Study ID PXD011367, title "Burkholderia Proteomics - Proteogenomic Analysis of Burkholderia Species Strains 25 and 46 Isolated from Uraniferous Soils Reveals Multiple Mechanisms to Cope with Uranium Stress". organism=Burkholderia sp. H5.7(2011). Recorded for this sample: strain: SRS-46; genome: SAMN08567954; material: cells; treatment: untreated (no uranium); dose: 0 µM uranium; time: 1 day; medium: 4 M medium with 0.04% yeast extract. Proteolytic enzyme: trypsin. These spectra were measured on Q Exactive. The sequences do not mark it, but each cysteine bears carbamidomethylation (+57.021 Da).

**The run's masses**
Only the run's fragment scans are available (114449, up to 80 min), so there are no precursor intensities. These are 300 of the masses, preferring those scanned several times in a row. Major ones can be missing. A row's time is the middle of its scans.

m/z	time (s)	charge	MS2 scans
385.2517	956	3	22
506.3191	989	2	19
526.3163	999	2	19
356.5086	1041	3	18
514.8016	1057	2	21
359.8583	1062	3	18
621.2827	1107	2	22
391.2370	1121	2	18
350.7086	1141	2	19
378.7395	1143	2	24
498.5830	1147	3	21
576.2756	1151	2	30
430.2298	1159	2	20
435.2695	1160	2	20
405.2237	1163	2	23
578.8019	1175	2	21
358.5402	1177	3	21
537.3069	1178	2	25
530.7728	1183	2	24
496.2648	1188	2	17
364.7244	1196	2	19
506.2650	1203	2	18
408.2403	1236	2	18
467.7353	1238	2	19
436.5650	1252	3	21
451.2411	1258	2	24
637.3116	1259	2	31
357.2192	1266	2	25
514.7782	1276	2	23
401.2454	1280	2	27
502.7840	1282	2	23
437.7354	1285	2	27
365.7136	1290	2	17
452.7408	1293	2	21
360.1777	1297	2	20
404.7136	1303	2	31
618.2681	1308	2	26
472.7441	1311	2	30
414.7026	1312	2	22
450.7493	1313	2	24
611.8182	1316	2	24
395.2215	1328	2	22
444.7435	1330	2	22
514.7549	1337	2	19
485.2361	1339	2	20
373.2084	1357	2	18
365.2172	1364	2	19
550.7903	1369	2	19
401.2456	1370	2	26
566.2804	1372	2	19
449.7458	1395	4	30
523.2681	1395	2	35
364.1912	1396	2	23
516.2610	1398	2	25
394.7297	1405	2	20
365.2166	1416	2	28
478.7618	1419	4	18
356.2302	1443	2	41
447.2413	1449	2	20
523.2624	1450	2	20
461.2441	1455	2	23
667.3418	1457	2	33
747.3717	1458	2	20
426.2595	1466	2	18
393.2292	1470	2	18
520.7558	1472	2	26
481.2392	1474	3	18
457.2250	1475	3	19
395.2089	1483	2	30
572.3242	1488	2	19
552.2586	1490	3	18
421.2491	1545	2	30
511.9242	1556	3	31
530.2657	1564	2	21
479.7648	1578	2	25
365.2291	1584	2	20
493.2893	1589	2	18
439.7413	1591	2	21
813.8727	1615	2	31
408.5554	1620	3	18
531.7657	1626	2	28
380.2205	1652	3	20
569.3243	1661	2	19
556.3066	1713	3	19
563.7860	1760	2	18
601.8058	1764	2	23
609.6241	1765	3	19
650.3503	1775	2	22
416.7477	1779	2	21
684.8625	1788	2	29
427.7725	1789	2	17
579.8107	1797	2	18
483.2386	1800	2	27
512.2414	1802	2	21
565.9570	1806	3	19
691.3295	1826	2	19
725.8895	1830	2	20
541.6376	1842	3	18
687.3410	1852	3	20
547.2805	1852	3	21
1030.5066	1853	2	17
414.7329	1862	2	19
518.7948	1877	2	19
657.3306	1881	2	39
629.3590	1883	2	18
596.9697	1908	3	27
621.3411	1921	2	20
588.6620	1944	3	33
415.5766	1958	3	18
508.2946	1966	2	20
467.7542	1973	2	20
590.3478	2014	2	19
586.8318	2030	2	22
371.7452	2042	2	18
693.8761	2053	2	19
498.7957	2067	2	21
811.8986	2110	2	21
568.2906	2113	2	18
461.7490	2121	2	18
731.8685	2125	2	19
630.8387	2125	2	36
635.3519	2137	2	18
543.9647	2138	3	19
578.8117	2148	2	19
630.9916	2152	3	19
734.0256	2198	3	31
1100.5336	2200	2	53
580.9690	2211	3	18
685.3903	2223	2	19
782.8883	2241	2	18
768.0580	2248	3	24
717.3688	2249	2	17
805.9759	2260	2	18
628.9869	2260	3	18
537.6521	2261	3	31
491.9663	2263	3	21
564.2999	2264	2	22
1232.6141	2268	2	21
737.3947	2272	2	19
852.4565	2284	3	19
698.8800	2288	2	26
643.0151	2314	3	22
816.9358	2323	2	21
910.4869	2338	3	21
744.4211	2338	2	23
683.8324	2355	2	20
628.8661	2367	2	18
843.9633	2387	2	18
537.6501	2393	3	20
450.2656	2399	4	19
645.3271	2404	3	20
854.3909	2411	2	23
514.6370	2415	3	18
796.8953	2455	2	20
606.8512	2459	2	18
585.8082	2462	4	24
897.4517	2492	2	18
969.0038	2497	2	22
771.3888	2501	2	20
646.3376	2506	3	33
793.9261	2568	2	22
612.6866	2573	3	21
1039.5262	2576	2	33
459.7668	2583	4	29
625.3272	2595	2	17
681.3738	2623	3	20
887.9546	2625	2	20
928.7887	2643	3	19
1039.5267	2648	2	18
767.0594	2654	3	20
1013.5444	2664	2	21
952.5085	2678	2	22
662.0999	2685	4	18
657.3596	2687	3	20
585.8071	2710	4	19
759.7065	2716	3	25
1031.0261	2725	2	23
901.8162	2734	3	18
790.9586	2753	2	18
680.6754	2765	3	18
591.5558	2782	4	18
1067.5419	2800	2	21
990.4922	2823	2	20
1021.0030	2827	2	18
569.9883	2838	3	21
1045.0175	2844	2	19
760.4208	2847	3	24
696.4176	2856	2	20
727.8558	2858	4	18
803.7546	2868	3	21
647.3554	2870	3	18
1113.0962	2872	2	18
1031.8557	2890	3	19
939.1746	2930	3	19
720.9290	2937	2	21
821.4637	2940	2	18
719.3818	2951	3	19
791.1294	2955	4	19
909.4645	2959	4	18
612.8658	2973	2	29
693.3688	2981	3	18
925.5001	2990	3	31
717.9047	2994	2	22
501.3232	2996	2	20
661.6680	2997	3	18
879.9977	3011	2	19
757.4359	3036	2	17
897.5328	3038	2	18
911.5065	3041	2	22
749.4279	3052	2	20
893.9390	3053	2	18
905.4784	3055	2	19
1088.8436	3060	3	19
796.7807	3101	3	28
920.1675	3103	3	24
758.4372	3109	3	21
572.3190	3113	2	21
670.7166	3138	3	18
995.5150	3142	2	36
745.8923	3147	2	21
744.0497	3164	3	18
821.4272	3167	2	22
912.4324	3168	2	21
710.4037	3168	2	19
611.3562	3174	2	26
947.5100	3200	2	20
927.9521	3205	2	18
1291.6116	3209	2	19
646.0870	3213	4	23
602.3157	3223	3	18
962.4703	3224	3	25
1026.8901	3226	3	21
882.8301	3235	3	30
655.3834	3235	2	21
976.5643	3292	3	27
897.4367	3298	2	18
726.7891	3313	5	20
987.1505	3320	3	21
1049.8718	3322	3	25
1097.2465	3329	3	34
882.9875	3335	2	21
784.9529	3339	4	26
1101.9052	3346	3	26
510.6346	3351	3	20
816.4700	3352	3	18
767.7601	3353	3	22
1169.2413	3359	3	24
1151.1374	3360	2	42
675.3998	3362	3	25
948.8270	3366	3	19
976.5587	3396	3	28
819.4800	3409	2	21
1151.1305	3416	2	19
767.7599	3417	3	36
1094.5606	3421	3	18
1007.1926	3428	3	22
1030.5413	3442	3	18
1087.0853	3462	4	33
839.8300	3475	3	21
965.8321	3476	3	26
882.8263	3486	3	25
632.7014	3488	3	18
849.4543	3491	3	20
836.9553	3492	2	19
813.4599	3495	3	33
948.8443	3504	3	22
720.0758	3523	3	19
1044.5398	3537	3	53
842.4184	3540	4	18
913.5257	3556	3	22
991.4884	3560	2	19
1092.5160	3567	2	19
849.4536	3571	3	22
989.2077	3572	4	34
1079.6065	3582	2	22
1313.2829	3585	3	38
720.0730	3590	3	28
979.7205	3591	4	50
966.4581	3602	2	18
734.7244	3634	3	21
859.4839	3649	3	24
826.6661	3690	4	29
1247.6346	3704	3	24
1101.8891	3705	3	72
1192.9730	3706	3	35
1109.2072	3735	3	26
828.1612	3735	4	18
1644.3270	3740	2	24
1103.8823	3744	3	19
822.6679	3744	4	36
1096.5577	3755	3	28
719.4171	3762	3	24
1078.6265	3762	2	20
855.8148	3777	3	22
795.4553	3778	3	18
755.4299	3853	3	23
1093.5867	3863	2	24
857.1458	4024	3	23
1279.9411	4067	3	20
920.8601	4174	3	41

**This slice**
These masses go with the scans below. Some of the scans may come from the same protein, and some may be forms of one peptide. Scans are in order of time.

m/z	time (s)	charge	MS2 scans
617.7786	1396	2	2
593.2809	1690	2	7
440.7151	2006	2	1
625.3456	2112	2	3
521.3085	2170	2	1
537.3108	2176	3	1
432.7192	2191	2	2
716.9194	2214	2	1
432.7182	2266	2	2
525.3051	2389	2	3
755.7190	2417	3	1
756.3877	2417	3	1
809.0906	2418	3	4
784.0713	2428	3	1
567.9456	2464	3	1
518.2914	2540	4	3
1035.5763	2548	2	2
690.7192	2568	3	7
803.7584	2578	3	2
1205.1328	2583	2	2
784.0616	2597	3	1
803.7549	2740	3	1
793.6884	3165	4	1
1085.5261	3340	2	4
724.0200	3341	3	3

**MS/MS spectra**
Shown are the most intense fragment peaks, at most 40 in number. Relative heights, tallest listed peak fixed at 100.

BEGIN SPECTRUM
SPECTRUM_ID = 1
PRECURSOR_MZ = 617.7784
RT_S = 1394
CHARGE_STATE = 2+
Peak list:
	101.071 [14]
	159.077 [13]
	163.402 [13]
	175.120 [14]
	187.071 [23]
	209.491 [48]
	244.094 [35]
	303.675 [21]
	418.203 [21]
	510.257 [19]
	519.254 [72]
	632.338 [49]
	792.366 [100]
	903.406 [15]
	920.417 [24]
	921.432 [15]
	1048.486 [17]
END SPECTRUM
Suggested sequence: GEGAQCLTGGER
Est. probability: 0.99
Close rivals: none
Source protein: Aldehyde dehydrogenase (VL15_19315, A0A0J5WWD6, Burkholderia cepacia)
Peak assignments:
ion	m/z
y1	175.120
y4	418.203
y5	519.254
y6	632.338
y7	792.366
y8	920.417
y10	1048.486
b2	187.071
b3	244.094
y8-NH3	903.406
a2	159.077
Imm-Q	101.071

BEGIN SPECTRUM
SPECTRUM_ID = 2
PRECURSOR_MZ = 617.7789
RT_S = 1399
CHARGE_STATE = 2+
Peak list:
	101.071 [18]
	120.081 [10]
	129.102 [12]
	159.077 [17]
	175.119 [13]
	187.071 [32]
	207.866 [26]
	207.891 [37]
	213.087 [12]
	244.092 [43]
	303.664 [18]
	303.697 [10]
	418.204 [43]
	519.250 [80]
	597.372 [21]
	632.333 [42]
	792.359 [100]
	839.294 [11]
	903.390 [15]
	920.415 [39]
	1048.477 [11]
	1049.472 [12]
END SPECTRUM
The same precursor as scan 1 and at about the same time. Recurring here: that scan's b3, y1, y4, y5, y6, y7, y8 and y10.
Suggested sequence: GEGAQCLTGGER
Est. probability: 0.99
Close rivals: none
Source protein: Aldehyde dehydrogenase (VL15_19315, A0A0J5WWD6, Burkholderia cepacia)
Peak assignments:
ion	m/z
y1	175.119
y4	418.204
y5	519.250
y6	632.333
y7	792.359
y8	920.415
y10	1048.477
b2	187.071
b3	244.092
y8-NH3	903.390
a2	159.077
Imm-Q	101.071
y10 13C	1049.472

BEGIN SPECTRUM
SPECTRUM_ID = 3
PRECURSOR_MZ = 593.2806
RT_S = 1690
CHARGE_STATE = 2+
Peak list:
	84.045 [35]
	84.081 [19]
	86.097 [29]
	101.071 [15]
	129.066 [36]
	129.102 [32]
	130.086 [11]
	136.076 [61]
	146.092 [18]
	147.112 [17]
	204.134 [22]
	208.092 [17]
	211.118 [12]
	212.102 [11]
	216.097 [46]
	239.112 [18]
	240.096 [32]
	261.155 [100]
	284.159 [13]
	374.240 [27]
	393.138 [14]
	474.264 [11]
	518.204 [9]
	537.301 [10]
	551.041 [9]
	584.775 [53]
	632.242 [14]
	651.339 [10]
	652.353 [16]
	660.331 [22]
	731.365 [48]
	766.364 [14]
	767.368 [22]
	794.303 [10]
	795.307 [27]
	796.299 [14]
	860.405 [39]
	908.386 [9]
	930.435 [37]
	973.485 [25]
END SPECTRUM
Suggested sequence: QQYDNYIGGK
Est. probability: 0.99
Close rivals: none
Source protein: Aldehyde dehydrogenase (VL15_19315, A0A0J5WWD6, Burkholderia cepacia)
Peak assignments:
ion	m/z
y1	147.112
y2	204.134
y3	261.155
y4	374.240
y5	537.301
y6	651.339
y7	766.364
y1-H2O	129.102
y1-NH3	130.086
b2-H2O	239.112
b2-NH3	240.096
b6-H2O	794.303
a1	101.071
int YDN	393.138
Imm-Q-NH3	84.045
Imm-K-NH3	84.081
Imm-L/I	86.097
Imm-Y	136.076

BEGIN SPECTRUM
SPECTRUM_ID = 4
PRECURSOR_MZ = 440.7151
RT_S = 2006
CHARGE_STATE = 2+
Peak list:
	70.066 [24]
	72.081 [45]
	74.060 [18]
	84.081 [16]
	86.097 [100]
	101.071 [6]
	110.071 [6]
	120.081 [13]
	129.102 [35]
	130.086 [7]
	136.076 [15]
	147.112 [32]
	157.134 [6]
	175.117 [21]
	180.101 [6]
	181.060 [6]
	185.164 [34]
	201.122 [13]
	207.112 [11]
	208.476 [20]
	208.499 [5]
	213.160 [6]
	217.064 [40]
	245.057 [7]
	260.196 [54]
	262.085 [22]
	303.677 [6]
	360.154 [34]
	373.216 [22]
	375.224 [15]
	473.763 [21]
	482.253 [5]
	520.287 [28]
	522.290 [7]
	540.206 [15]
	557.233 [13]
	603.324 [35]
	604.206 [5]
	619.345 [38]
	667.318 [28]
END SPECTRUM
Suggested sequence: M[Oxidation]NPFDLK
Est. probability: 0.99
Close rivals: none
Source protein: Aldehyde dehydrogenase (VL15_19315, A0A0J5WWD6, Burkholderia cepacia)
Peak assignments:
ion	m/z
y1	147.112
y2	260.196
y3	375.224
y4	522.290
y5	619.345
b2	262.085
y1-H2O	129.102
y1-NH3	130.086
b2-NH3	245.057
b5-CH4SO	557.233
b5-NH3	604.206
int PFD	360.154
Imm-P	70.066
Imm-K-NH3	84.081
Imm-L/I	86.097
Imm-F	120.081

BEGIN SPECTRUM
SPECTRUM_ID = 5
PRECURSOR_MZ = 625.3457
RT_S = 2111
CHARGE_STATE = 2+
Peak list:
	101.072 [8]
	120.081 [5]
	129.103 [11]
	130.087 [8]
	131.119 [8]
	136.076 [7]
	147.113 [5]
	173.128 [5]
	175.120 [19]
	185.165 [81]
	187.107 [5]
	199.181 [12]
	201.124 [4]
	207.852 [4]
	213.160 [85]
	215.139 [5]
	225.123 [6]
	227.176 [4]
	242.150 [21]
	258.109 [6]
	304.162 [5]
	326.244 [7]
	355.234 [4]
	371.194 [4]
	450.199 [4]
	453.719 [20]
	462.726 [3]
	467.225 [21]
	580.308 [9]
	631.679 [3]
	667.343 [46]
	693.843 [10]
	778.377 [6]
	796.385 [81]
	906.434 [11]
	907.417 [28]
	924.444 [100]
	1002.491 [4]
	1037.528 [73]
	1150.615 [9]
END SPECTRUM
Suggested sequence: VLIQESIYER
Est. probability: 0.99
Close rivals: none
Source protein: a variant or close relative of Aldehyde dehydrogenase (VL15_19315, A0A0J5WWD6, Burkholderia cepacia)
Peak assignments:
ion	m/z
y1	175.120
y2	304.162
y3	467.225
y4	580.308
y5	667.343
y6	796.385
y7	924.444
y7(2+)	462.726
y8	1037.528
y9	1150.615
b2	213.160
b3	326.244
y3-NH3	450.199
y6-H2O	778.377
y7-H2O	906.434
y7-NH3	907.417
y7-H2O(2+)	453.719
a2	185.165
int SI-CO	173.128
int LI-CO	199.181
int SI	201.124
int LI	227.176
int IQ	242.150
int QE	258.109
int LIQ	355.234
int IQE	371.194
Imm-Q	101.072
Imm-Y	136.076

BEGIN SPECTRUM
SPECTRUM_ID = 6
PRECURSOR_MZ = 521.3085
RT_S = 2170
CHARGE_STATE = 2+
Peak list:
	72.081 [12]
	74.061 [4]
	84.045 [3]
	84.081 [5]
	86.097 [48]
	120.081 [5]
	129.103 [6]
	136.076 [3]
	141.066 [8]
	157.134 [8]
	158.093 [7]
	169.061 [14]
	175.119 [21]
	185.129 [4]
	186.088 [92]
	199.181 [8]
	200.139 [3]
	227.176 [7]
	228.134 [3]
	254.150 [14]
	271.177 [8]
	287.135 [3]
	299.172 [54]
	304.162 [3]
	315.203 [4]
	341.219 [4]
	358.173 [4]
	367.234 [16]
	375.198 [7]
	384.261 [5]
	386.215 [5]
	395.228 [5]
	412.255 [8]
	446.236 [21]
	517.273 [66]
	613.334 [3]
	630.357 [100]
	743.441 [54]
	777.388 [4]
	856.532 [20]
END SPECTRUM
Suggested sequence: ANLLLAAAER
Est. probability: 0.99
Close rivals: none
Source protein: Aldehyde dehydrogenase (VL15_19315, A0A0J5WWD6, Burkholderia cepacia)
Peak assignments:
ion	m/z
y1	175.119
y2	304.162
y3	375.198
y4	446.236
y5	517.273
y6	630.357
y7	743.441
y8	856.532
b2	186.088
b3	299.172
b4	412.255
y2-NH3	287.135
y3-NH3	358.173
y6-NH3	613.334
b2-NH3	169.061
b4-NH3	395.228
a2	158.093
a3	271.177
a4	384.261
int LA-CO	157.134
int LA	185.129
int LL-CO	199.181
int NL-CO	200.139
int LL	227.176
int NL	228.134
int NLL	341.219
Imm-E-H2O	84.045
Imm-L/I	86.097

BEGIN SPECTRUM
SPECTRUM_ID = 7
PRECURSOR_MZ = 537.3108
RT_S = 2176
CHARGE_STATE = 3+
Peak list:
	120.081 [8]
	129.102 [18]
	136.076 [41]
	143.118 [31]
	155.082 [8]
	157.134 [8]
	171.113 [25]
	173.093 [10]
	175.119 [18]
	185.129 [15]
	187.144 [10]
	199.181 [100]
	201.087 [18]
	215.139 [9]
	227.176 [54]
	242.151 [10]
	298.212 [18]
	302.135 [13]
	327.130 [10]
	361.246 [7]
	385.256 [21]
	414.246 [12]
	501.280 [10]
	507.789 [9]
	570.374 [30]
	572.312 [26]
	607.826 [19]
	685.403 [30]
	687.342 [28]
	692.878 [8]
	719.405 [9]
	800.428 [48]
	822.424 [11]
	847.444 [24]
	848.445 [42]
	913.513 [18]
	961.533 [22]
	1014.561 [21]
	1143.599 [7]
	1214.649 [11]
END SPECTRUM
Suggested sequence: LLAVAETIDNGKPLR
Est. probability: 0.90
Close rivals: none
Source protein: Aldehyde dehydrogenase (VL15_19315, A0A0J5WWD6, Burkholderia cepacia)
Peak assignments:
ion	m/z
y1	175.119
y3	385.256
y5	570.374
b2	227.176
b3	298.212
a2	199.181
int AVA	242.151
int AET	302.135

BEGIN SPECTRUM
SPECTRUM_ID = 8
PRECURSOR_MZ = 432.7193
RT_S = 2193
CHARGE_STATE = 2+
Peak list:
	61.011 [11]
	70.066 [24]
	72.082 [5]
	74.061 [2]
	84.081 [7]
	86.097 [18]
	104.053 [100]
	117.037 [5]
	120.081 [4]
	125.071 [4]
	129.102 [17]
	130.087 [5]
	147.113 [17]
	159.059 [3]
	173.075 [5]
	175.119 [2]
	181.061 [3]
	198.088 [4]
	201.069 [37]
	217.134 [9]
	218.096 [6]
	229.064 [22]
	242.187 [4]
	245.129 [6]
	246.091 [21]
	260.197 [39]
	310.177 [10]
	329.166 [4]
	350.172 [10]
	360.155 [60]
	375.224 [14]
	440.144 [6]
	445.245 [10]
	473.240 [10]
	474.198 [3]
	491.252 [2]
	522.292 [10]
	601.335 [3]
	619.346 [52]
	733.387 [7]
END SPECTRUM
Relative to scan 4, the neutral mass is about 15.99 Da lighter. The peaks in common include scan 4's y1, y2, y3, y4 and y5. Moved by the same mass: scan 4's b2 to 246.091.
Suggested sequence: MNPFDLK
Est. probability: 0.99
Close rivals: none
Source protein: Aldehyde dehydrogenase (VL15_19315, A0A0J5WWD6, Burkholderia cepacia)
Peak assignments:
ion	m/z
y1	147.113
y2	260.197
y3	375.224
y4	522.292
y5	619.346
y5(2+)	310.177
y6	733.387
b2	246.091
y1-H2O	129.102
y1-NH3	130.087
y2-H2O	242.187
y5-H2O	601.335
b2-NH3	229.064
a2	218.096
int PF-CO	217.134
int PF	245.129
int PFD	360.155
int PFDL	473.240
int NPFD	474.198
Imm-P	70.066
Imm-K-NH3	84.081
Imm-L/I	86.097
Imm-M	104.053
Imm-F	120.081

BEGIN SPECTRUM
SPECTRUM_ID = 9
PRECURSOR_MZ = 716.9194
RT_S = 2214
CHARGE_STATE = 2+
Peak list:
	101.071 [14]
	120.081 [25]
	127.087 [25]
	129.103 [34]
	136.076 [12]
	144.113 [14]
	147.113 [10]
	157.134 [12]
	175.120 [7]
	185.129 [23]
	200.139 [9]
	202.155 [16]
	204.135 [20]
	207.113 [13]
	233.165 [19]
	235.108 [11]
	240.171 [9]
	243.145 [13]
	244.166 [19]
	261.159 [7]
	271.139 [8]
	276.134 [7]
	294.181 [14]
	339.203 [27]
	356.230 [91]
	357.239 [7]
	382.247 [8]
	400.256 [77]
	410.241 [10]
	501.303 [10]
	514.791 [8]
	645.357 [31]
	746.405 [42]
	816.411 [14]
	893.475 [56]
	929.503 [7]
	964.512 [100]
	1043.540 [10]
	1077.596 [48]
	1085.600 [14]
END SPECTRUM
Suggested sequence: IAK[Carbamyl]IAFTGSTPVGK
Est. probability: 0.90
Close rivals: none
Source protein: Aldehyde dehydrogenase (VL15_19315, A0A0J5WWD6, Burkholderia cepacia)
Peak assignments:
ion	m/z
y1	147.113
y2	204.135
y4	400.256
y5	501.303
y7	645.357
y8	746.405
y9	893.475
y10	964.512
y11	1077.596
b2	185.129
b3	356.230
y1-H2O	129.103
y4-H2O	382.247
b3-NH3	339.203
a2	157.134
int AK[Carbamyl]	243.145
Imm-F	120.081

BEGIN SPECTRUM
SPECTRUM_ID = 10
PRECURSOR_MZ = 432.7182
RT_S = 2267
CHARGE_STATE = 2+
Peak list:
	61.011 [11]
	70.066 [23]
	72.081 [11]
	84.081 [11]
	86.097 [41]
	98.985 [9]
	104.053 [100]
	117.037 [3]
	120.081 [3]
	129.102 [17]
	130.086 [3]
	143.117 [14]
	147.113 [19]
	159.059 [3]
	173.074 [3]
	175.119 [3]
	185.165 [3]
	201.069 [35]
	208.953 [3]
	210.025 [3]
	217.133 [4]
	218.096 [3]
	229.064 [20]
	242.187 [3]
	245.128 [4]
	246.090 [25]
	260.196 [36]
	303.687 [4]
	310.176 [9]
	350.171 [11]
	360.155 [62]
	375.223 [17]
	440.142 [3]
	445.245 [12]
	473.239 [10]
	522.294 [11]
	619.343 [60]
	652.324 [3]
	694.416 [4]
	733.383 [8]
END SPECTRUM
Same precursor as scan 8. The peaks in common include that scan's b2, y1, y2, y3, y4, y5, y5(2+) and y6.
Suggested sequence: MNPFDLK
Est. probability: 0.99
Close rivals: none
Source protein: Aldehyde dehydrogenase (VL15_19315, A0A0J5WWD6, Burkholderia cepacia)
Peak assignments:
ion	m/z
y1	147.113
y2	260.196
y3	375.223
y4	522.294
y5	619.343
y5(2+)	310.176
y6	733.383
b2	246.090
y1-H2O	129.102
y1-NH3	130.086
y2-H2O	242.187
b2-NH3	229.064
a2	218.096
int PF-CO	217.133
int PF	245.128
int PFD	360.155
int PFDL	473.239
Imm-P	70.066
Imm-K-NH3	84.081
Imm-L/I	86.097
Imm-M	104.053
Imm-F	120.081

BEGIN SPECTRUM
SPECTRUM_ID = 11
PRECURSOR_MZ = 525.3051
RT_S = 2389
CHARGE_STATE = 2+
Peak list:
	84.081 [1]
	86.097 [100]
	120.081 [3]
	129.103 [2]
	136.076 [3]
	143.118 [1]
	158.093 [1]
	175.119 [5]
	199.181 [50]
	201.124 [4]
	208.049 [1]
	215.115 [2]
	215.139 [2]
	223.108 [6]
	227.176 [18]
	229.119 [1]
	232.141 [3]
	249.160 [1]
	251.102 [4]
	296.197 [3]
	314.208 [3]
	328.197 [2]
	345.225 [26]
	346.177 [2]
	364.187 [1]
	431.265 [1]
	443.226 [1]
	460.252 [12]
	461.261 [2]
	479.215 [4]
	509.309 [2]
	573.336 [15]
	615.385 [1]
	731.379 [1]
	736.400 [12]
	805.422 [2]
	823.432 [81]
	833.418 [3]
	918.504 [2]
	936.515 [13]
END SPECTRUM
Suggested sequence: ILSYIDIGR
Est. probability: 0.99
Close rivals: none
Source protein: Aldehyde dehydrogenase (VL15_19315, A0A0J5WWD6, Burkholderia cepacia)
Peak assignments:
ion	m/z
y1	175.119
y2	232.141
y3	345.225
y4	460.252
y5	573.336
y6	736.400
y7	823.432
y8	936.515
b2	227.176
b3	314.208
y1-NH3	158.093
y2-NH3	215.115
y3-NH3	328.197
y4-NH3	443.226
y7-H2O	805.422
y8-H2O	918.504
b3-H2O	296.197
a2	199.181
int LS	201.124
int SY-CO	223.108
int ID	229.119
int SY	251.102
int LSY-H2O	346.177
int LSY	364.187
int SYID	479.215
Imm-L/I	86.097
Imm-Y	136.076

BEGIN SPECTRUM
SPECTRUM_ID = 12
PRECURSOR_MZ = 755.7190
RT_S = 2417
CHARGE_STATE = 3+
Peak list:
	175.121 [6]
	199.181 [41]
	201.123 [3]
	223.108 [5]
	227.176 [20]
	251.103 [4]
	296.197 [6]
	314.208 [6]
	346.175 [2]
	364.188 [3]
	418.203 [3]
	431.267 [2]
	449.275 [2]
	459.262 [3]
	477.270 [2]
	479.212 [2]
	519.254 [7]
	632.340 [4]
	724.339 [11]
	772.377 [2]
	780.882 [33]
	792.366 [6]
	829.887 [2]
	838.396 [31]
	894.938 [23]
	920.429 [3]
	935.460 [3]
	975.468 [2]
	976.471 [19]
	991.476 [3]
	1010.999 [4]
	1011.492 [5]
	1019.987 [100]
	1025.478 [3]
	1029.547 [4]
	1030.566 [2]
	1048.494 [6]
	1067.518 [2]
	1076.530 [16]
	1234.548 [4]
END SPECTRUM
Against scan 2, this peptide measures about 1030.59 Da heavier. Shared peaks include that scan's y1, y4, y5, y6, y7, y8 and y10.
Suggested sequence: ILSYIDIGRGEGAQCLTGGER
Est. probability: 0.99
Close rivals: none
Source protein: Aldehyde dehydrogenase (VL15_19315, A0A0J5WWD6, Burkholderia cepacia)
Peak assignments:
ion	m/z
y1	175.121
y4	418.203
y5	519.254
y6	632.340
y7	792.366
y8	920.429
y9	991.476
y10	1048.494
y12	1234.548
y14(2+)	724.339
y15(2+)	780.882
y16(2+)	838.396
y17(2+)	894.938
y18(2+)	976.471
y19(2+)	1019.987
y20(2+)	1076.530
b2	227.176
b3	314.208
b4	477.270
y15-NH3(2+)	772.377
y16-NH3(2+)	829.887
y20-H2O(2+)	1067.518
b3-H2O	296.197
b4-H2O	459.262
a2	199.181
a4	449.275
int LS	201.123
int SY-CO	223.108
int SY	251.103
int LSY-H2O	346.175
int LSY	364.188
int SYID	479.212

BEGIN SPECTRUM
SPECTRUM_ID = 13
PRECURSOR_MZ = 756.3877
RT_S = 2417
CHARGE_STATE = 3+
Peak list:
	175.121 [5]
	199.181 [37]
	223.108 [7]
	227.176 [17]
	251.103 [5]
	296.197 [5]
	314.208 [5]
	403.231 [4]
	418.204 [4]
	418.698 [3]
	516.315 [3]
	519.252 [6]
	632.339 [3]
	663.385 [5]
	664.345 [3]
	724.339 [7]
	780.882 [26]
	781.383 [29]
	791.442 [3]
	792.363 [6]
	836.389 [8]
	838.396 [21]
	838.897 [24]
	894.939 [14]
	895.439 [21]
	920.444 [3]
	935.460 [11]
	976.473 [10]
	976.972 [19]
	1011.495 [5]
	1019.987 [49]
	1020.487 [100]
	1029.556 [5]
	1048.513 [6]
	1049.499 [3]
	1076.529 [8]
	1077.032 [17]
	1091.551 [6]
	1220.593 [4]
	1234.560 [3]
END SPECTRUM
Suggested sequence: ILSYIDIGRGEGAQCLTGGER with an M+2 precursor
Est. probability: 0.99
Close rivals: none
Source protein: Aldehyde dehydrogenase (VL15_19315, A0A0J5WWD6, Burkholderia cepacia)
Peak assignments:
ion	m/z
y1	175.121
y4	418.204
y5	519.252
y6	632.339
y7	792.363
y12	1234.560
y14(2+)	724.339
y15(2+)	780.882
y16(2+)	838.396
y17(2+)	894.939
y18(2+)	976.473
y19(2+)	1019.987
y20(2+)	1076.529
b2	227.176
b3	314.208
b3-H2O	296.197
a2	199.181
int SY-CO	223.108
int SY	251.103
y15(2+) 13C	781.383
y16(2+) 13C	838.897
y17(2+) 13C	895.439
y18(2+) 13C	976.972
y19(2+) 13C	1020.487
y20(2+) 13C	1077.032

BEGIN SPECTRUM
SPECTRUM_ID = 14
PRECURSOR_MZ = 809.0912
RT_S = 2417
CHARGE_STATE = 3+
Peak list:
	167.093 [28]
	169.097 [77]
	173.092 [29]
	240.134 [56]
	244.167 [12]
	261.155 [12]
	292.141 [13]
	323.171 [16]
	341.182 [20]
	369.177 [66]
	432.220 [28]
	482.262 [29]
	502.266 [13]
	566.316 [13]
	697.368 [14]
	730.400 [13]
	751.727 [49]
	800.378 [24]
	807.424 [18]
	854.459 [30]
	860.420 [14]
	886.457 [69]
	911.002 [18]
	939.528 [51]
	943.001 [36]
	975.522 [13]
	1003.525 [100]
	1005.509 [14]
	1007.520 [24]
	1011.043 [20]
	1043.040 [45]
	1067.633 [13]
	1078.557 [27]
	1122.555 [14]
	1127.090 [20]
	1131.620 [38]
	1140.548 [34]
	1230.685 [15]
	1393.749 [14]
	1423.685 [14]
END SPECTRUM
Suggested sequence: TAPAAELGTGYYVKPTM[Oxidation]LLGNNK
Est. probability: 0.99
Close rivals: none
Source protein: Aldehyde dehydrogenase (VL15_19315, A0A0J5WWD6, Burkholderia cepacia)
Peak assignments:
ion	m/z
y2	261.155
y4	432.220
y9	1003.525
y9(2+)	502.266
y10	1131.620
y10(2+)	566.316
y11	1230.685
y12	1393.749
y14(2+)	807.424
y16(2+)	886.457
y17(2+)	943.001
y18(2+)	1007.520
y19(2+)	1043.040
y20(2+)	1078.557
y21(2+)	1127.090
y21(3+)	751.727
b2	173.092
b4	341.182
y9-CH4SO	939.528
y16-CH4SO(2+)	854.459
y17-CH4SO(2+)	911.002
y18-CH4SO(2+)	975.522
y19-CH4SO(2+)	1011.043
b4-H2O	323.171
int AP	169.097
int APA	240.134
int PAAE	369.177
int PAAEL	482.262

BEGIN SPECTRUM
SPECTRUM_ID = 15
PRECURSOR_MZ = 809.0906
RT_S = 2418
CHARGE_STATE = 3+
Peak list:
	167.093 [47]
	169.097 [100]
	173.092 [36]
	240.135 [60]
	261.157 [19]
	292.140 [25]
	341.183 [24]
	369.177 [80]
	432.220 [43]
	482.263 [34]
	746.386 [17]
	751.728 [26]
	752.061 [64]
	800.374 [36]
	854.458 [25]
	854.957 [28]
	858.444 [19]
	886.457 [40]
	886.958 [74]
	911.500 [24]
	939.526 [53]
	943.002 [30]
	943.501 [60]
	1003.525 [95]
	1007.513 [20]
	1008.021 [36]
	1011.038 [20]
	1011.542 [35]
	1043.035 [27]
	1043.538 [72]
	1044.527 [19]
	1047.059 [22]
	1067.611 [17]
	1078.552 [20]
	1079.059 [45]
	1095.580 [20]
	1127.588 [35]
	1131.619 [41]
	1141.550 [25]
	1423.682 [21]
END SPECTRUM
The same precursor as scan 14 and at about the same time. The peaks in common include that scan's y9, y10, y16(2+), y17(2+), y18(2+), y19(2+), y20(2+) and y21(3+).
Suggested sequence: TAPAAELGTGYYVKPTM[Oxidation]LLGNNK
Est. probability: 0.90
Close rivals: none
Source protein: Aldehyde dehydrogenase (VL15_19315, A0A0J5WWD6, Burkholderia cepacia)
Peak assignments:
ion	m/z
y2	261.157
y4	432.220
y9	1003.525
y10	1131.619
y16(2+)	886.457
y17(2+)	943.002
y18(2+)	1007.513
y19(2+)	1043.035
y20(2+)	1078.552
y21(3+)	751.728
b2	173.092
b4	341.183
y9-CH4SO	939.526
y16-CH4SO(2+)	854.458
y19-CH4SO(2+)	1011.038
int APA	240.135
int PAAE	369.177
int PAAEL	482.263
y21(3+) 13C	752.061
y16-CH4SO(2+) 13C	854.957
y16(2+) 13C	886.958
y17(2+) 13C	943.501
y18(2+) 13C	1008.021
y19-CH4SO(2+) 13C	1011.542
y20(2+) 13C	1079.059

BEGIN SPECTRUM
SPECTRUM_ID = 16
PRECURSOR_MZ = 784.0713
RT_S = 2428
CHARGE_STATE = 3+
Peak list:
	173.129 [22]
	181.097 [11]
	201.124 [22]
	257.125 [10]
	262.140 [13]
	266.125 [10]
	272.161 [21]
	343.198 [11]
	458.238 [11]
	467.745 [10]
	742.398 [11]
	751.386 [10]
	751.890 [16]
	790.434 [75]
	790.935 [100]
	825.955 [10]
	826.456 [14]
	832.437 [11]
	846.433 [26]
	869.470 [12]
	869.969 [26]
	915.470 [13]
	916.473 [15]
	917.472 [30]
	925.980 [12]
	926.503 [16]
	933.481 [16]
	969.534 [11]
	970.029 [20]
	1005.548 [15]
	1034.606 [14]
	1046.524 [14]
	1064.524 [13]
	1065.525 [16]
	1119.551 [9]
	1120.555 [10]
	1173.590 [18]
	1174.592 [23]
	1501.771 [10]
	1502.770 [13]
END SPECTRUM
Suggested sequence: AGHPLDLQTMIGAQASQQQLDK
Est. probability: 0.45
Close rivals: AGHPLDLQTMIGAQASQQQIDK - 0.45
I/L variants: identical fragment masses.
Source protein: a variant or close relative of Aldehyde dehydrogenase (VL15_19315, A0A0J5WWD6, Burkholderia cepacia)
Peak assignments (first sequence):
ion	m/z
y2	262.140
y7	846.433
y8	917.472
y11	1173.590
b3	266.125
b8	832.437
b9	933.481
b10	1064.524
b9-H2O	915.470
b9-H2O(2+)	458.238
int GAQ	257.125
int LQT	343.198
b9-H2O 13C	916.473
b10 13C	1065.525
y11 13C	1174.592

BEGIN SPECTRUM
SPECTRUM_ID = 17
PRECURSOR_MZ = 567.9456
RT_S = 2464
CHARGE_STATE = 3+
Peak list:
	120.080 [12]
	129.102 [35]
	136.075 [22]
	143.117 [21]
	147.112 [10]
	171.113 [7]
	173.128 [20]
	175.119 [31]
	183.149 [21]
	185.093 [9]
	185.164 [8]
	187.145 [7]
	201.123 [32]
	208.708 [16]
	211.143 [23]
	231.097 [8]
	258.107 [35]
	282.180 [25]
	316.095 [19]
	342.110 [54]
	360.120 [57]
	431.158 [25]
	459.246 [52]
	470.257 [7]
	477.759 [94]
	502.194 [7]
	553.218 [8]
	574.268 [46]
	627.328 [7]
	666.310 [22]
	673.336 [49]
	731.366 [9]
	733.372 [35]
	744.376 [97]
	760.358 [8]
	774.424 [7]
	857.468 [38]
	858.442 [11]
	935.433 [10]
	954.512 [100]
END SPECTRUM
Suggested sequence: ETM[Oxidation]AADLPLAVDHFR
Est. probability: 0.99
Close rivals: none
Source protein: Aldehyde dehydrogenase (VL15_19315, A0A0J5WWD6, Burkholderia cepacia)
Peak assignments:
ion	m/z
y1	175.119
y3	459.246
y4	574.268
y5	673.336
y6	744.376
y7	857.468
y8	954.512
y8(2+)	477.759
y11(2+)	627.328
b2	231.097
b3-H2O	360.120
b4-H2O	431.158
b5-H2O	502.194
int AV-CO	143.117
int AV	171.113
int LP-CO	183.149
int LP	211.143
int AAD	258.107
int PLA	282.180
Imm-F	120.080

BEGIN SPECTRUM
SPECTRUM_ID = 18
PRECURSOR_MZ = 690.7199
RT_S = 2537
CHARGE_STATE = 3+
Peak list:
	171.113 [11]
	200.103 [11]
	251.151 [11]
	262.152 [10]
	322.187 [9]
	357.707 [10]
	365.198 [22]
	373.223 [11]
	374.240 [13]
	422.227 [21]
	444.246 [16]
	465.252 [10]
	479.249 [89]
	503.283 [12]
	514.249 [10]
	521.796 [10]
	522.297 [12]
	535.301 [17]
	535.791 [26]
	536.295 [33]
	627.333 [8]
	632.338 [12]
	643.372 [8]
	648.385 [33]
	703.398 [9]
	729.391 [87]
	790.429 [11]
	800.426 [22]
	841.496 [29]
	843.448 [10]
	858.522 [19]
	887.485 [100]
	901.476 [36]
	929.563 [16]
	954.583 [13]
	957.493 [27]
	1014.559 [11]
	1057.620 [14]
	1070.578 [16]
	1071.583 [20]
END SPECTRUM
Suggested sequence: HILRAAADSLIPSTVELGGK + a sodium ion in place of a proton (+21.982 Da) (site open)
Est. probability: 0.40
Close rivals: none
Source protein: Aldehyde dehydrogenase (VL15_19315, A0A0J5WWD6, Burkholderia cepacia), if the peptide is right
Peak assignments:
ion	m/z
y4	374.240
y5	503.283
y7	703.398
y8	790.429
y9	887.485
y9(2+)	444.246
b2	251.151
b9	957.493
b9(2+)	479.249
b10	1070.578
b10(2+)	535.791
int LG	171.113
int PSTVE	514.249
int PSTVEL	627.333
b10(2+) 13C	536.295
b10 13C	1071.583

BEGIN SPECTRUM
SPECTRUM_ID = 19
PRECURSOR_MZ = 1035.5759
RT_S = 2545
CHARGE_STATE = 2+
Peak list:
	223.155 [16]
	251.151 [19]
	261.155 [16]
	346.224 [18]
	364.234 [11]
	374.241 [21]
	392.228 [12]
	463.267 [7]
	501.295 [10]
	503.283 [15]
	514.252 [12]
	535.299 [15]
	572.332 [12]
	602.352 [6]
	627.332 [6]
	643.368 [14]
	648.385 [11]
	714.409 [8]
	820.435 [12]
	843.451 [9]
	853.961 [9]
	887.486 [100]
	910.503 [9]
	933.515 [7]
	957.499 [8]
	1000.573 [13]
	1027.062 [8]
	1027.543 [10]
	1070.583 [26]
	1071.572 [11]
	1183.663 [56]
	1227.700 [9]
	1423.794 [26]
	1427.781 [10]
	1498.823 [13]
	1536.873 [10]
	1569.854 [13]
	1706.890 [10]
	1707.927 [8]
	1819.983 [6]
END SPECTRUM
Suggested sequence: HILRAAADSLIPSTVELGGK with a sodium ion in place of a proton (+21.982 Da); the site is not settled
Est. probability: 0.40
Close rivals: none
Source protein: Aldehyde dehydrogenase (VL15_19315, A0A0J5WWD6, Burkholderia cepacia), if the peptide is right
Peak assignments:
ion	m/z
y3	261.155
y4	374.241
y5	503.283
y6	602.352
y9	887.486
y10	1000.573
y17	1706.890
y17(2+)	853.961
y18	1819.983
y18(2+)	910.503
b2	251.151
b3	364.234
b9	957.499
b10	1070.583
b11	1183.663
b3-H2O	346.224
a2	223.155
parent-NH3(2+)	1027.062
int PSTVE	514.252
int PSTVEL	627.332

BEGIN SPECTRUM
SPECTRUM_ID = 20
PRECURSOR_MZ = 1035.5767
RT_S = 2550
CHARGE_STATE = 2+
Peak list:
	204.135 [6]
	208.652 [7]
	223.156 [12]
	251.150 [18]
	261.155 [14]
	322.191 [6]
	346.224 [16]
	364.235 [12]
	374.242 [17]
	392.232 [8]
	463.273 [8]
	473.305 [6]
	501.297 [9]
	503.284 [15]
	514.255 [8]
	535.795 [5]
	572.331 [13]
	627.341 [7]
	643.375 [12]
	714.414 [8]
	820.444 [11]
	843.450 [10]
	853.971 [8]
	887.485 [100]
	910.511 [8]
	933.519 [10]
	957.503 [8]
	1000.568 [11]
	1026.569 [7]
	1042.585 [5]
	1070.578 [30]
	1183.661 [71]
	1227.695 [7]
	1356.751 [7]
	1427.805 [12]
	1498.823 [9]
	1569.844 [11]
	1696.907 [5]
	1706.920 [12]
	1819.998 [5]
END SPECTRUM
Suggested sequence: HILRAAADSLIPSTVELGGK, carrying a sodium ion in place of a proton (+21.982 Da) at an undetermined site
Est. probability: 0.40
Close rivals: none
Source protein: Aldehyde dehydrogenase (VL15_19315, A0A0J5WWD6, Burkholderia cepacia), if the peptide is right
Peak assignments:
ion	m/z
y2	204.135
y3	261.155
y4	374.242
y5	503.284
y9	887.485
y10	1000.568
y17	1706.920
y17(2+)	853.971
y18	1819.998
y18(2+)	910.511
b2	251.150
b3	364.235
b9	957.503
b10	1070.578
b10(2+)	535.795
b11	1183.661
b16	1696.907
b3-H2O	346.224
a2	223.156
a10	1042.585
parent-H2O(2+)	1026.569
int PSTVE	514.255
int PSTVEL	627.341

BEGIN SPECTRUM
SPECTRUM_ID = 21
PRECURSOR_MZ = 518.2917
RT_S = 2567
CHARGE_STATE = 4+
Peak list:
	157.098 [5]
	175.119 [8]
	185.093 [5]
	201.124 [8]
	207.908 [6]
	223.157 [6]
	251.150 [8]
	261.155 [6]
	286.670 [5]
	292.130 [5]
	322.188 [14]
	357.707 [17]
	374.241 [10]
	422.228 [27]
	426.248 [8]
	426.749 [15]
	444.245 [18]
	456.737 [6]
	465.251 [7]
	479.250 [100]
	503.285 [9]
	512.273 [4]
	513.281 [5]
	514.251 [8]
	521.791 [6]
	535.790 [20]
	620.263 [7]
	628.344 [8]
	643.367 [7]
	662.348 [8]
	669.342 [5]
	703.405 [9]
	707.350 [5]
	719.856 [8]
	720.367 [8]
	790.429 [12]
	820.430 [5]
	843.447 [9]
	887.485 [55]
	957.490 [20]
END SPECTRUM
Suggested sequence: HILRAAADSLIPSTVELGGK with a sodium ion in place of a proton (+21.982 Da) (unlocalised)
Est. probability: 0.90
Close rivals: none
Source protein: Aldehyde dehydrogenase (VL15_19315, A0A0J5WWD6, Burkholderia cepacia)
Peak assignments:
ion	m/z
y3	261.155
y4	374.241
y5	503.285
y7	703.405
y8	790.429
y9	887.485
y9(2+)	444.245
y13(2+)	669.342
b2	251.150
b9	957.490
b9(2+)	479.250
b10(2+)	535.790
a2	223.157
int PS-CO	157.098
int PS	185.093
int SL	201.124
int PSTVE	514.251

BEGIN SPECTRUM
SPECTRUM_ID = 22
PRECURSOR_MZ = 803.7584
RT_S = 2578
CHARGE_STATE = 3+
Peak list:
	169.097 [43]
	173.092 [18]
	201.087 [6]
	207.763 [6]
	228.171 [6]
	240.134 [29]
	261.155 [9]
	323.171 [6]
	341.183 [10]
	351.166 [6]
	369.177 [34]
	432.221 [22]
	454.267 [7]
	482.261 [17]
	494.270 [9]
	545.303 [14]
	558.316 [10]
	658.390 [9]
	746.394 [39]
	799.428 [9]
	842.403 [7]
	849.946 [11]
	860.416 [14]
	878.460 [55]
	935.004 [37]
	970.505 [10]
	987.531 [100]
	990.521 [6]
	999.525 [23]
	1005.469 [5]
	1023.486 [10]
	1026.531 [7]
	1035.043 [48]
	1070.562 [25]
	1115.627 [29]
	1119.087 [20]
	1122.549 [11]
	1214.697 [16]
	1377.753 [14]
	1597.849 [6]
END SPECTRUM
Relative to scan 15, this peptide measures about 16.00 Da lighter. The peaks in common include scan 15's b2, b4, y2 and y4. Moved by the same mass, divided by the ion's charge: that scan's y9 to 987.531, y10 to 1115.627, y16(2+) to 878.460, y17(2+) to 935.004, y18(2+) to 999.525.
Suggested sequence: TAPAAELGTGYYVKPTMLLGNNK
Est. probability: 0.99
Close rivals: none
Source protein: Aldehyde dehydrogenase (VL15_19315, A0A0J5WWD6, Burkholderia cepacia)
Peak assignments:
ion	m/z
y2	261.155
y4	432.221
y5	545.303
y6	658.390
y9	987.531
y9(2+)	494.270
y10	1115.627
y10(2+)	558.316
y11	1214.697
y12	1377.753
y14	1597.849
y14(2+)	799.428
y15(2+)	849.946
y16(2+)	878.460
y17(2+)	935.004
y18(2+)	999.525
y19(2+)	1035.043
y20(2+)	1070.562
y21(2+)	1119.087
y21(3+)	746.394
b2	173.092
b4	341.183
y9-NH3	970.505
y18-H2O(2+)	990.521
y19-NH3(2+)	1026.531
b4-H2O	323.171
int AP	169.097
int AE	201.087
int VK	228.171
int APA	240.134
int PAAE	369.177
int PAAEL	482.261

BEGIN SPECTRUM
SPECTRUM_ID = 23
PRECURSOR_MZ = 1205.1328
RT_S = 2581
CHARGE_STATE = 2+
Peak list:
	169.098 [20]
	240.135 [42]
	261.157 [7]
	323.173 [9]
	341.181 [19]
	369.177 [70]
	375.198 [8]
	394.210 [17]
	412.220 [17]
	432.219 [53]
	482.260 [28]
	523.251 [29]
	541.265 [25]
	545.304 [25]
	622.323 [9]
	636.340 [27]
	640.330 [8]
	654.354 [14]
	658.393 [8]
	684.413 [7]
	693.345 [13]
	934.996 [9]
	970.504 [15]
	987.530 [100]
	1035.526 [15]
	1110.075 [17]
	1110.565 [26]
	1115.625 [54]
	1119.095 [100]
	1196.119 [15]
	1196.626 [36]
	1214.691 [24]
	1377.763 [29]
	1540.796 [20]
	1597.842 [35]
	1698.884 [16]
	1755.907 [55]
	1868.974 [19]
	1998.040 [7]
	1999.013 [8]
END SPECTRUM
The same neutral mass as scan 22, at another charge and at about the same time. The peaks in common include scan 22's y6, y9, y10, y11, y12, y14, y17(2+) and y21(2+).
Suggested sequence: TAPAAELGTGYYVKPTMLLGNNK
Est. probability: 0.99
Close rivals: none
Source protein: Aldehyde dehydrogenase (VL15_19315, A0A0J5WWD6, Burkholderia cepacia)
Peak assignments:
ion	m/z
y2	261.157
y3	375.198
y4	432.219
y5	545.304
y6	658.393
y9	987.530
y10	1115.625
y11	1214.691
y12	1377.763
y13	1540.796
y14	1597.842
y15	1698.884
y16	1755.907
y17	1868.974
y17(2+)	934.996
y18	1998.040
y21(2+)	1119.095
b4	341.181
b5	412.220
b6	541.265
b7	654.354
y9-NH3	970.504
y21-H2O(2+)	1110.075
y21-NH3(2+)	1110.565
b4-H2O	323.173
b5-H2O	394.210
b6-H2O	523.251
b7-H2O	636.340
b8-H2O	693.345
parent-H2O(2+)	1196.119
parent-NH3(2+)	1196.626
int AP	169.098
int APA	240.135
int PAAE	369.177
int PAAEL	482.260

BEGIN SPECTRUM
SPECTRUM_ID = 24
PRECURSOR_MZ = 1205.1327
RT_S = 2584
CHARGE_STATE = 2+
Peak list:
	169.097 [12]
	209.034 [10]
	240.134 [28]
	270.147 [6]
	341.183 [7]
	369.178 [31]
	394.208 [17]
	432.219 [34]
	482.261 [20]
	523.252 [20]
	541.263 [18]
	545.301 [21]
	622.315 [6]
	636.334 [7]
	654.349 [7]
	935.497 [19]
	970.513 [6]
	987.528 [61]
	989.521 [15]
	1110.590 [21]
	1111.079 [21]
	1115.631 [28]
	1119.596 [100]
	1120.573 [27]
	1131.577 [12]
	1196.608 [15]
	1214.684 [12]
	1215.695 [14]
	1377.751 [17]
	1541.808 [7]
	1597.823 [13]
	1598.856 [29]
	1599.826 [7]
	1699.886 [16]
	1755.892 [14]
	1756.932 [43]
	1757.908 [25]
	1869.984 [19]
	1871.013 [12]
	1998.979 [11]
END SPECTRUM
Same precursor as scan 23 and at about the same time. Shared peaks include scan 23's y4, y5, y9, y10, y11, y12, y14 and y16.
Suggested sequence: TAPAAELGTGYYVKPTMLLGNNK
Est. probability: 0.99
Close rivals: none
Source protein: Aldehyde dehydrogenase (VL15_19315, A0A0J5WWD6, Burkholderia cepacia)
Peak assignments:
ion	m/z
y4	432.219
y5	545.301
y9	987.528
y10	1115.631
y11	1214.684
y12	1377.751
y14	1597.823
y16	1755.892
b3	270.147
b4	341.183
b6	541.263
b7	654.349
b19(2+)	989.521
y9-NH3	970.513
y21-NH3(2+)	1110.590
b5-H2O	394.208
b6-H2O	523.252
b7-H2O	636.334
parent-NH3(2+)	1196.608
int AP	169.097
int APA	240.134
int PAAE	369.178
int PAAEL	482.261
y11 13C	1215.695

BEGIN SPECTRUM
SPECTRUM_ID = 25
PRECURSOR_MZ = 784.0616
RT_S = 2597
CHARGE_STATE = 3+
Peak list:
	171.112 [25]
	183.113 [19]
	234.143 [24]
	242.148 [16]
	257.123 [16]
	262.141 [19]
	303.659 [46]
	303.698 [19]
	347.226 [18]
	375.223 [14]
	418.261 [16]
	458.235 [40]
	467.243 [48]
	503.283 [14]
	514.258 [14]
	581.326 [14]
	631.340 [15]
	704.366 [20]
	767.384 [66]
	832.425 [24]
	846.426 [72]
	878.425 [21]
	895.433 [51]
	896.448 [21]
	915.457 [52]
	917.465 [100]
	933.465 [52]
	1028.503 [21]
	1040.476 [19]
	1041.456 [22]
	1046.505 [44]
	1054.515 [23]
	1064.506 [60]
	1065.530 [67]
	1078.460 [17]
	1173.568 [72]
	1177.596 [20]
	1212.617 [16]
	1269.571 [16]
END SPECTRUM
Suggested sequence: AGHPLDLQTMIGAQASQQQLDK
Est. probability: 0.50
Close rivals: AGHPLDLQTMIGAQASQQQIDK - 0.50
I/L variants: identical fragment masses.
Source protein: a variant or close relative of Aldehyde dehydrogenase (VL15_19315, A0A0J5WWD6, Burkholderia cepacia)
Peak assignments (first sequence):
ion	m/z
y2	262.141
y3	375.223
y4	503.283
y5	631.340
y7	846.426
y8	917.465
y11	1173.568
b7	704.366
b8	832.425
b9	933.465
b9(2+)	467.243
b10	1064.506
b11	1177.596
y9-NH3	1028.503
y9-H2O(2+)	514.258
b9-H2O	915.457
b9-H2O(2+)	458.235
b10-H2O	1046.505
int IG	171.112
int LQ	242.148
int QQ	257.123

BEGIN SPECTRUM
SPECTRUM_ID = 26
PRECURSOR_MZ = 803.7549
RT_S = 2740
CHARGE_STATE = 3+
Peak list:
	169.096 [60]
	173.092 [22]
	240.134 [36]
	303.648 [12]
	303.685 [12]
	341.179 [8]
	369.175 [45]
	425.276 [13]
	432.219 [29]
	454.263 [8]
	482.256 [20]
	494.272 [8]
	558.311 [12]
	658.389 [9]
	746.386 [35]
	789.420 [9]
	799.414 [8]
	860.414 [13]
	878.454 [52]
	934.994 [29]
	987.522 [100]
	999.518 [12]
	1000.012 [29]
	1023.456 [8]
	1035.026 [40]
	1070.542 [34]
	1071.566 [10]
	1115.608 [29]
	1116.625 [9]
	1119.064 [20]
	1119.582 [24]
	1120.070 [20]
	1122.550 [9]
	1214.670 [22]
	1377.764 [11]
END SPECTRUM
Same neutral mass as scan 24, in a different charge state, but 3 min later. Recurring here: that scan's b4, y4, y9, y10, y11 and y12.
Suggested sequence: TAPAAELGTGYYVKPTMLLGNNK
Est. probability: 0.99
Close rivals: none
Source protein: Aldehyde dehydrogenase (VL15_19315, A0A0J5WWD6, Burkholderia cepacia)
Peak assignments:
ion	m/z
y4	432.219
y6	658.389
y7	789.420
y9	987.522
y9(2+)	494.272
y10	1115.608
y10(2+)	558.311
y11	1214.670
y12	1377.764
y14(2+)	799.414
y16(2+)	878.454
y17(2+)	934.994
y18(2+)	999.518
y19(2+)	1035.026
y20(2+)	1070.542
y21(2+)	1119.064
y21(3+)	746.386
b2	173.092
b4	341.179
int AP	169.096
int APA	240.134
int PAAE	369.175
int PAAEL	482.256

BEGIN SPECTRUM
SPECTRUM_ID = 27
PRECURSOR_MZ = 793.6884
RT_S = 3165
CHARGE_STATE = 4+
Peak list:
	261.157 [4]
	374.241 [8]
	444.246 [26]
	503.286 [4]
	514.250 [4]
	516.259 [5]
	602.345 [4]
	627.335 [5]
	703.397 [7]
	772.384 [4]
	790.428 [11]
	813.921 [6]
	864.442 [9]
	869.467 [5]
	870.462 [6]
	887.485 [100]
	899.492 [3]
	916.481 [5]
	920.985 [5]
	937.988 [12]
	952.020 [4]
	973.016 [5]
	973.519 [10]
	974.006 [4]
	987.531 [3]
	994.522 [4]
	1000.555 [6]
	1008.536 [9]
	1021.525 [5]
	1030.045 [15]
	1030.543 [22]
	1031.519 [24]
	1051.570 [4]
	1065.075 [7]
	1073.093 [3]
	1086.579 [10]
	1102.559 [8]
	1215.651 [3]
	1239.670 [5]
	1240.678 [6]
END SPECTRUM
Suggested sequence: IAFTGSTPVGKHILRAAADNLIPSTVELGGK + a potassium ion in place of a proton (+37.956 Da) (site open)
Est. probability: 0.40
Close rivals: none
Source protein: a variant or close relative of Aldehyde dehydrogenase (VL15_19315, A0A0J5WWD6, Burkholderia cepacia), if the peptide is right
Peak assignments:
ion	m/z
y3	261.157
y4	374.241
y5	503.286
y6	602.345
y7	703.397
y8	790.428
y9	887.485
y9(2+)	444.246
y10	1000.555
b19(2+)	973.016
b20(2+)	1030.045
b21(2+)	1086.579
y9-H2O	869.467
y9-NH3	870.462
b20-NH3(2+)	1021.525
int PSTVE	514.250
int PSTVEL	627.335
b19(2+) 13C	973.519
b20(2+) 13C	1030.543

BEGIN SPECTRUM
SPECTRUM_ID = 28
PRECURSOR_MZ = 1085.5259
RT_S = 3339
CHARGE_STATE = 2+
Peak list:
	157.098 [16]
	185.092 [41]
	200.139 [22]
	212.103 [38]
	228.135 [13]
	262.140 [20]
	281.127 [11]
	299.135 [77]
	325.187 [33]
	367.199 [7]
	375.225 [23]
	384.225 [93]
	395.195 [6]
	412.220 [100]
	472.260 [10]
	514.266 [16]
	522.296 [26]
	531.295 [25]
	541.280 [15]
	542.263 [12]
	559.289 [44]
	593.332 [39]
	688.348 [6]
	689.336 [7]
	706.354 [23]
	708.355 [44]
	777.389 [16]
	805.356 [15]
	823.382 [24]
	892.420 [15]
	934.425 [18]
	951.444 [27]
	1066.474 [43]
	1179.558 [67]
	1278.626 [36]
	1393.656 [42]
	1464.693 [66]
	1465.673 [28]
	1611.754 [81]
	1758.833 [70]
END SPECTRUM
Suggested sequence: SPNIFFADVLDQDDAFLDK
Est. probability: 0.99
Close rivals: none
Source protein: Aldehyde dehydrogenase (VL15_19315, A0A0J5WWD6, Burkholderia cepacia)
Peak assignments:
ion	m/z
y2	262.140
y3	375.225
y4	522.296
y5	593.332
y6	708.355
y7	823.382
y8	951.444
y9	1066.474
y10	1179.558
y11	1278.626
y12	1393.656
y13	1464.693
y14	1611.754
y15	1758.833
b2	185.092
b3	299.135
b4	412.220
b5	559.289
b6	706.354
b7	777.389
b8	892.420
y8-NH3	934.425
b3-H2O	281.127
b4-NH3	395.195
b5-H2O	541.280
b5-NH3	542.263
b6-H2O	688.348
b6-NH3	689.336
a2	157.098
a4	384.225
a5	531.295
int NI-CO	200.139
int PN	212.103
int NI	228.135
int PNI	325.187

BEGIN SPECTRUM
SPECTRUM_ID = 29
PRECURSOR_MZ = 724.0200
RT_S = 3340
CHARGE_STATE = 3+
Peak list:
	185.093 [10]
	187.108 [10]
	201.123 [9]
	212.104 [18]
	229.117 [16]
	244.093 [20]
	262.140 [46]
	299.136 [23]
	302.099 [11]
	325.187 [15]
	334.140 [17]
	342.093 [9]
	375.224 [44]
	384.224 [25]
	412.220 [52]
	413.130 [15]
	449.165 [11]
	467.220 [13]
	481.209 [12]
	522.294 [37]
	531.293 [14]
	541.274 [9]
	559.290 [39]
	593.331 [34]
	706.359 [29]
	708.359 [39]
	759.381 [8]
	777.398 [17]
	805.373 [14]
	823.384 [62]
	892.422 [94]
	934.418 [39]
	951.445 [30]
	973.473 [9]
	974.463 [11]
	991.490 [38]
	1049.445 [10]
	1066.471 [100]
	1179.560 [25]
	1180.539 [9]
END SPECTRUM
The same neutral mass as scan 28, at another charge and at about the same time. Shared peaks include scan 28's y3, y4, y5, y6, y7, y8, y9 and y10.
Suggested sequence: SPNIFFADVLDQDDAFLDK
Est. probability: 0.99
Close rivals: none
Source protein: Aldehyde dehydrogenase (VL15_19315, A0A0J5WWD6, Burkholderia cepacia)
Peak assignments:
ion	m/z
y2	262.140
y3	375.224
y4	522.294
y5	593.331
y6	708.359
y7	823.384
y8	951.445
y9	1066.471
y10	1179.560
b2	185.093
b3	299.136
b4	412.220
b5	559.290
b6	706.359
b7	777.398
b8	892.422
b9	991.490
y7-H2O	805.373
y8-NH3	934.418
y8-H2O(2+)	467.220
y9-NH3	1049.445
b5-H2O	541.274
b7-H2O	759.381
b9-H2O	973.473
b9-NH3	974.463
a4	384.224
a5	531.293
int LD-CO	201.123
int PN	212.104
int LD	229.117
int DQ	244.093
int DDA	302.099
int PNI	325.187
int FAD	334.140
int DDAF	449.165
int FFAD	481.209

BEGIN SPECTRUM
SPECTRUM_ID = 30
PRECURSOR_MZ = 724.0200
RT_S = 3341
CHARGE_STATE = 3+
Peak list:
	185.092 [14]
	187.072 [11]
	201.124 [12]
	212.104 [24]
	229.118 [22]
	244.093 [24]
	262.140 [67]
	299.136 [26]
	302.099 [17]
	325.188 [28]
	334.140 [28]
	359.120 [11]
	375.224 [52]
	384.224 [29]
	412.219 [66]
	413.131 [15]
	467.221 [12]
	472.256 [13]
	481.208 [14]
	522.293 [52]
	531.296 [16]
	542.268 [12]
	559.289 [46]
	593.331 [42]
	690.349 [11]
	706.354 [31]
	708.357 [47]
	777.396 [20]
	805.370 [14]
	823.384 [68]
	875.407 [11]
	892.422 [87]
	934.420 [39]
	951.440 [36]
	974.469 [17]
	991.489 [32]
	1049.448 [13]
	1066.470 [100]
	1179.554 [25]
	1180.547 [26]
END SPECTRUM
The same precursor as scan 29 and at about the same time. Recurring here: that scan's y3, y4, y5, y6, y7, y8, y9 and y10.
Suggested sequence: SPNIFFADVLDQDDAFLDK
Est. probability: 0.99
Close rivals: none
Source protein: Aldehyde dehydrogenase (VL15_19315, A0A0J5WWD6, Burkholderia cepacia)
Peak assignments:
ion	m/z
y2	262.140
y3	375.224
y4	522.293
y5	593.331
y6	708.357
y7	823.384
y8	951.440
y9	1066.470
y10	1179.554
b2	185.092
b3	299.136
b4	412.219
b5	559.289
b6	706.354
b7	777.396
b8	892.422
b9	991.489
y6-H2O	690.349
y7-H2O	805.370
y8-NH3	934.420
y8-H2O(2+)	467.221
y9-NH3	1049.448
b9-NH3	974.469
a4	384.224
a5	531.296
int AD	187.072
int LD-CO	201.124
int PN	212.104
int LD	229.118
int DQ	244.093
int DDA	302.099
int PNI	325.188
int FAD	334.140
int DQD	359.120
int PNIF	472.256
int FFAD	481.208

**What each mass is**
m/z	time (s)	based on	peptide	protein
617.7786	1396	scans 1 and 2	GEGAQCLTGGER	Aldehyde dehydrogenase (A0A0J5WWD6)
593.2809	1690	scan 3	QQYDNYIGGK	Aldehyde dehydrogenase (A0A0J5WWD6)
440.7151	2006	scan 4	M[Oxidation]NPFDLK	Aldehyde dehydrogenase (A0A0J5WWD6)
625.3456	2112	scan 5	VLIQESIYER	a variant or close relative of Aldehyde dehydrogenase (A0A0J5WWD6)
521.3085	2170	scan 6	ANLLLAAAER	Aldehyde dehydrogenase (A0A0J5WWD6)
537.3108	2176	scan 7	LLAVAETIDNGKPLR	Aldehyde dehydrogenase (A0A0J5WWD6)
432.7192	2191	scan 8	MNPFDLK	Aldehyde dehydrogenase (A0A0J5WWD6)
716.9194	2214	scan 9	IAK[Carbamyl]IAFTGSTPVGK	Aldehyde dehydrogenase (A0A0J5WWD6)
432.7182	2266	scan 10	MNPFDLK	Aldehyde dehydrogenase (A0A0J5WWD6)
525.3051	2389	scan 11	ILSYIDIGR	Aldehyde dehydrogenase (A0A0J5WWD6)
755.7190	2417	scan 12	ILSYIDIGRGEGAQCLTGGER	Aldehyde dehydrogenase (A0A0J5WWD6)
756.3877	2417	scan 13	ILSYIDIGRGEGAQCLTGGER with an M+2 precursor	Aldehyde dehydrogenase (A0A0J5WWD6)
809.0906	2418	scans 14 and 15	TAPAAELGTGYYVKPTM[Oxidation]LLGNNK	Aldehyde dehydrogenase (A0A0J5WWD6)
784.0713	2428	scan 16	AGHPLDLQTMIGAQASQQQLDK (I or L uncertain)	a variant or close relative of Aldehyde dehydrogenase (A0A0J5WWD6)
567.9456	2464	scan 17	ETM[Oxidation]AADLPLAVDHFR	Aldehyde dehydrogenase (A0A0J5WWD6)
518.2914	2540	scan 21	HILRAAADSLIPSTVELGGK, carrying a sodium ion in place of a proton (+21.982 Da) at an undetermined site	Aldehyde dehydrogenase (A0A0J5WWD6)
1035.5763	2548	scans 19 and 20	HILRAAADSLIPSTVELGGK and a sodium ion in place of a proton (+21.982 Da), position not fixed by the fragments (only a guess)	Aldehyde dehydrogenase (A0A0J5WWD6), if the peptide is right
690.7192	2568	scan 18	HILRAAADSLIPSTVELGGK with a sodium ion in place of a proton (+21.982 Da) (unlocalised) (only a guess)	Aldehyde dehydrogenase (A0A0J5WWD6), if the peptide is right
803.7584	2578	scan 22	TAPAAELGTGYYVKPTMLLGNNK	Aldehyde dehydrogenase (A0A0J5WWD6)
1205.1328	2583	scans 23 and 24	TAPAAELGTGYYVKPTMLLGNNK	Aldehyde dehydrogenase (A0A0J5WWD6)
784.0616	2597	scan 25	AGHPLDLQTMIGAQASQQQLDK (I or L uncertain)	a variant or close relative of Aldehyde dehydrogenase (A0A0J5WWD6)
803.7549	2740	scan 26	TAPAAELGTGYYVKPTMLLGNNK	Aldehyde dehydrogenase (A0A0J5WWD6)
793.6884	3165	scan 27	IAFTGSTPVGKHILRAAADNLIPSTVELGGK plus a potassium ion in place of a proton (+37.956 Da), site not determined (only a guess)	a variant or close relative of Aldehyde dehydrogenase (A0A0J5WWD6), if the peptide is right
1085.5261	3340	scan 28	SPNIFFADVLDQDDAFLDK	Aldehyde dehydrogenase (A0A0J5WWD6)
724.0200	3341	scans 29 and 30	SPNIFFADVLDQDDAFLDK	Aldehyde dehydrogenase (A0A0J5WWD6)

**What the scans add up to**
- Scans 1, 2, 3, 4, 5, 6, 7, 8, 9, 10, 11, 12, 13, 14, 15, 16, 17, 21, 22, 23, 24, 25, 26, 28, 29 and 30: 14 peptides of Aldehyde dehydrogenase (VL15_19315, A0A0J5WWD6, Burkholderia cepacia) or of its close relatives. Scans 18, 19, 20 and 27 may belong here too.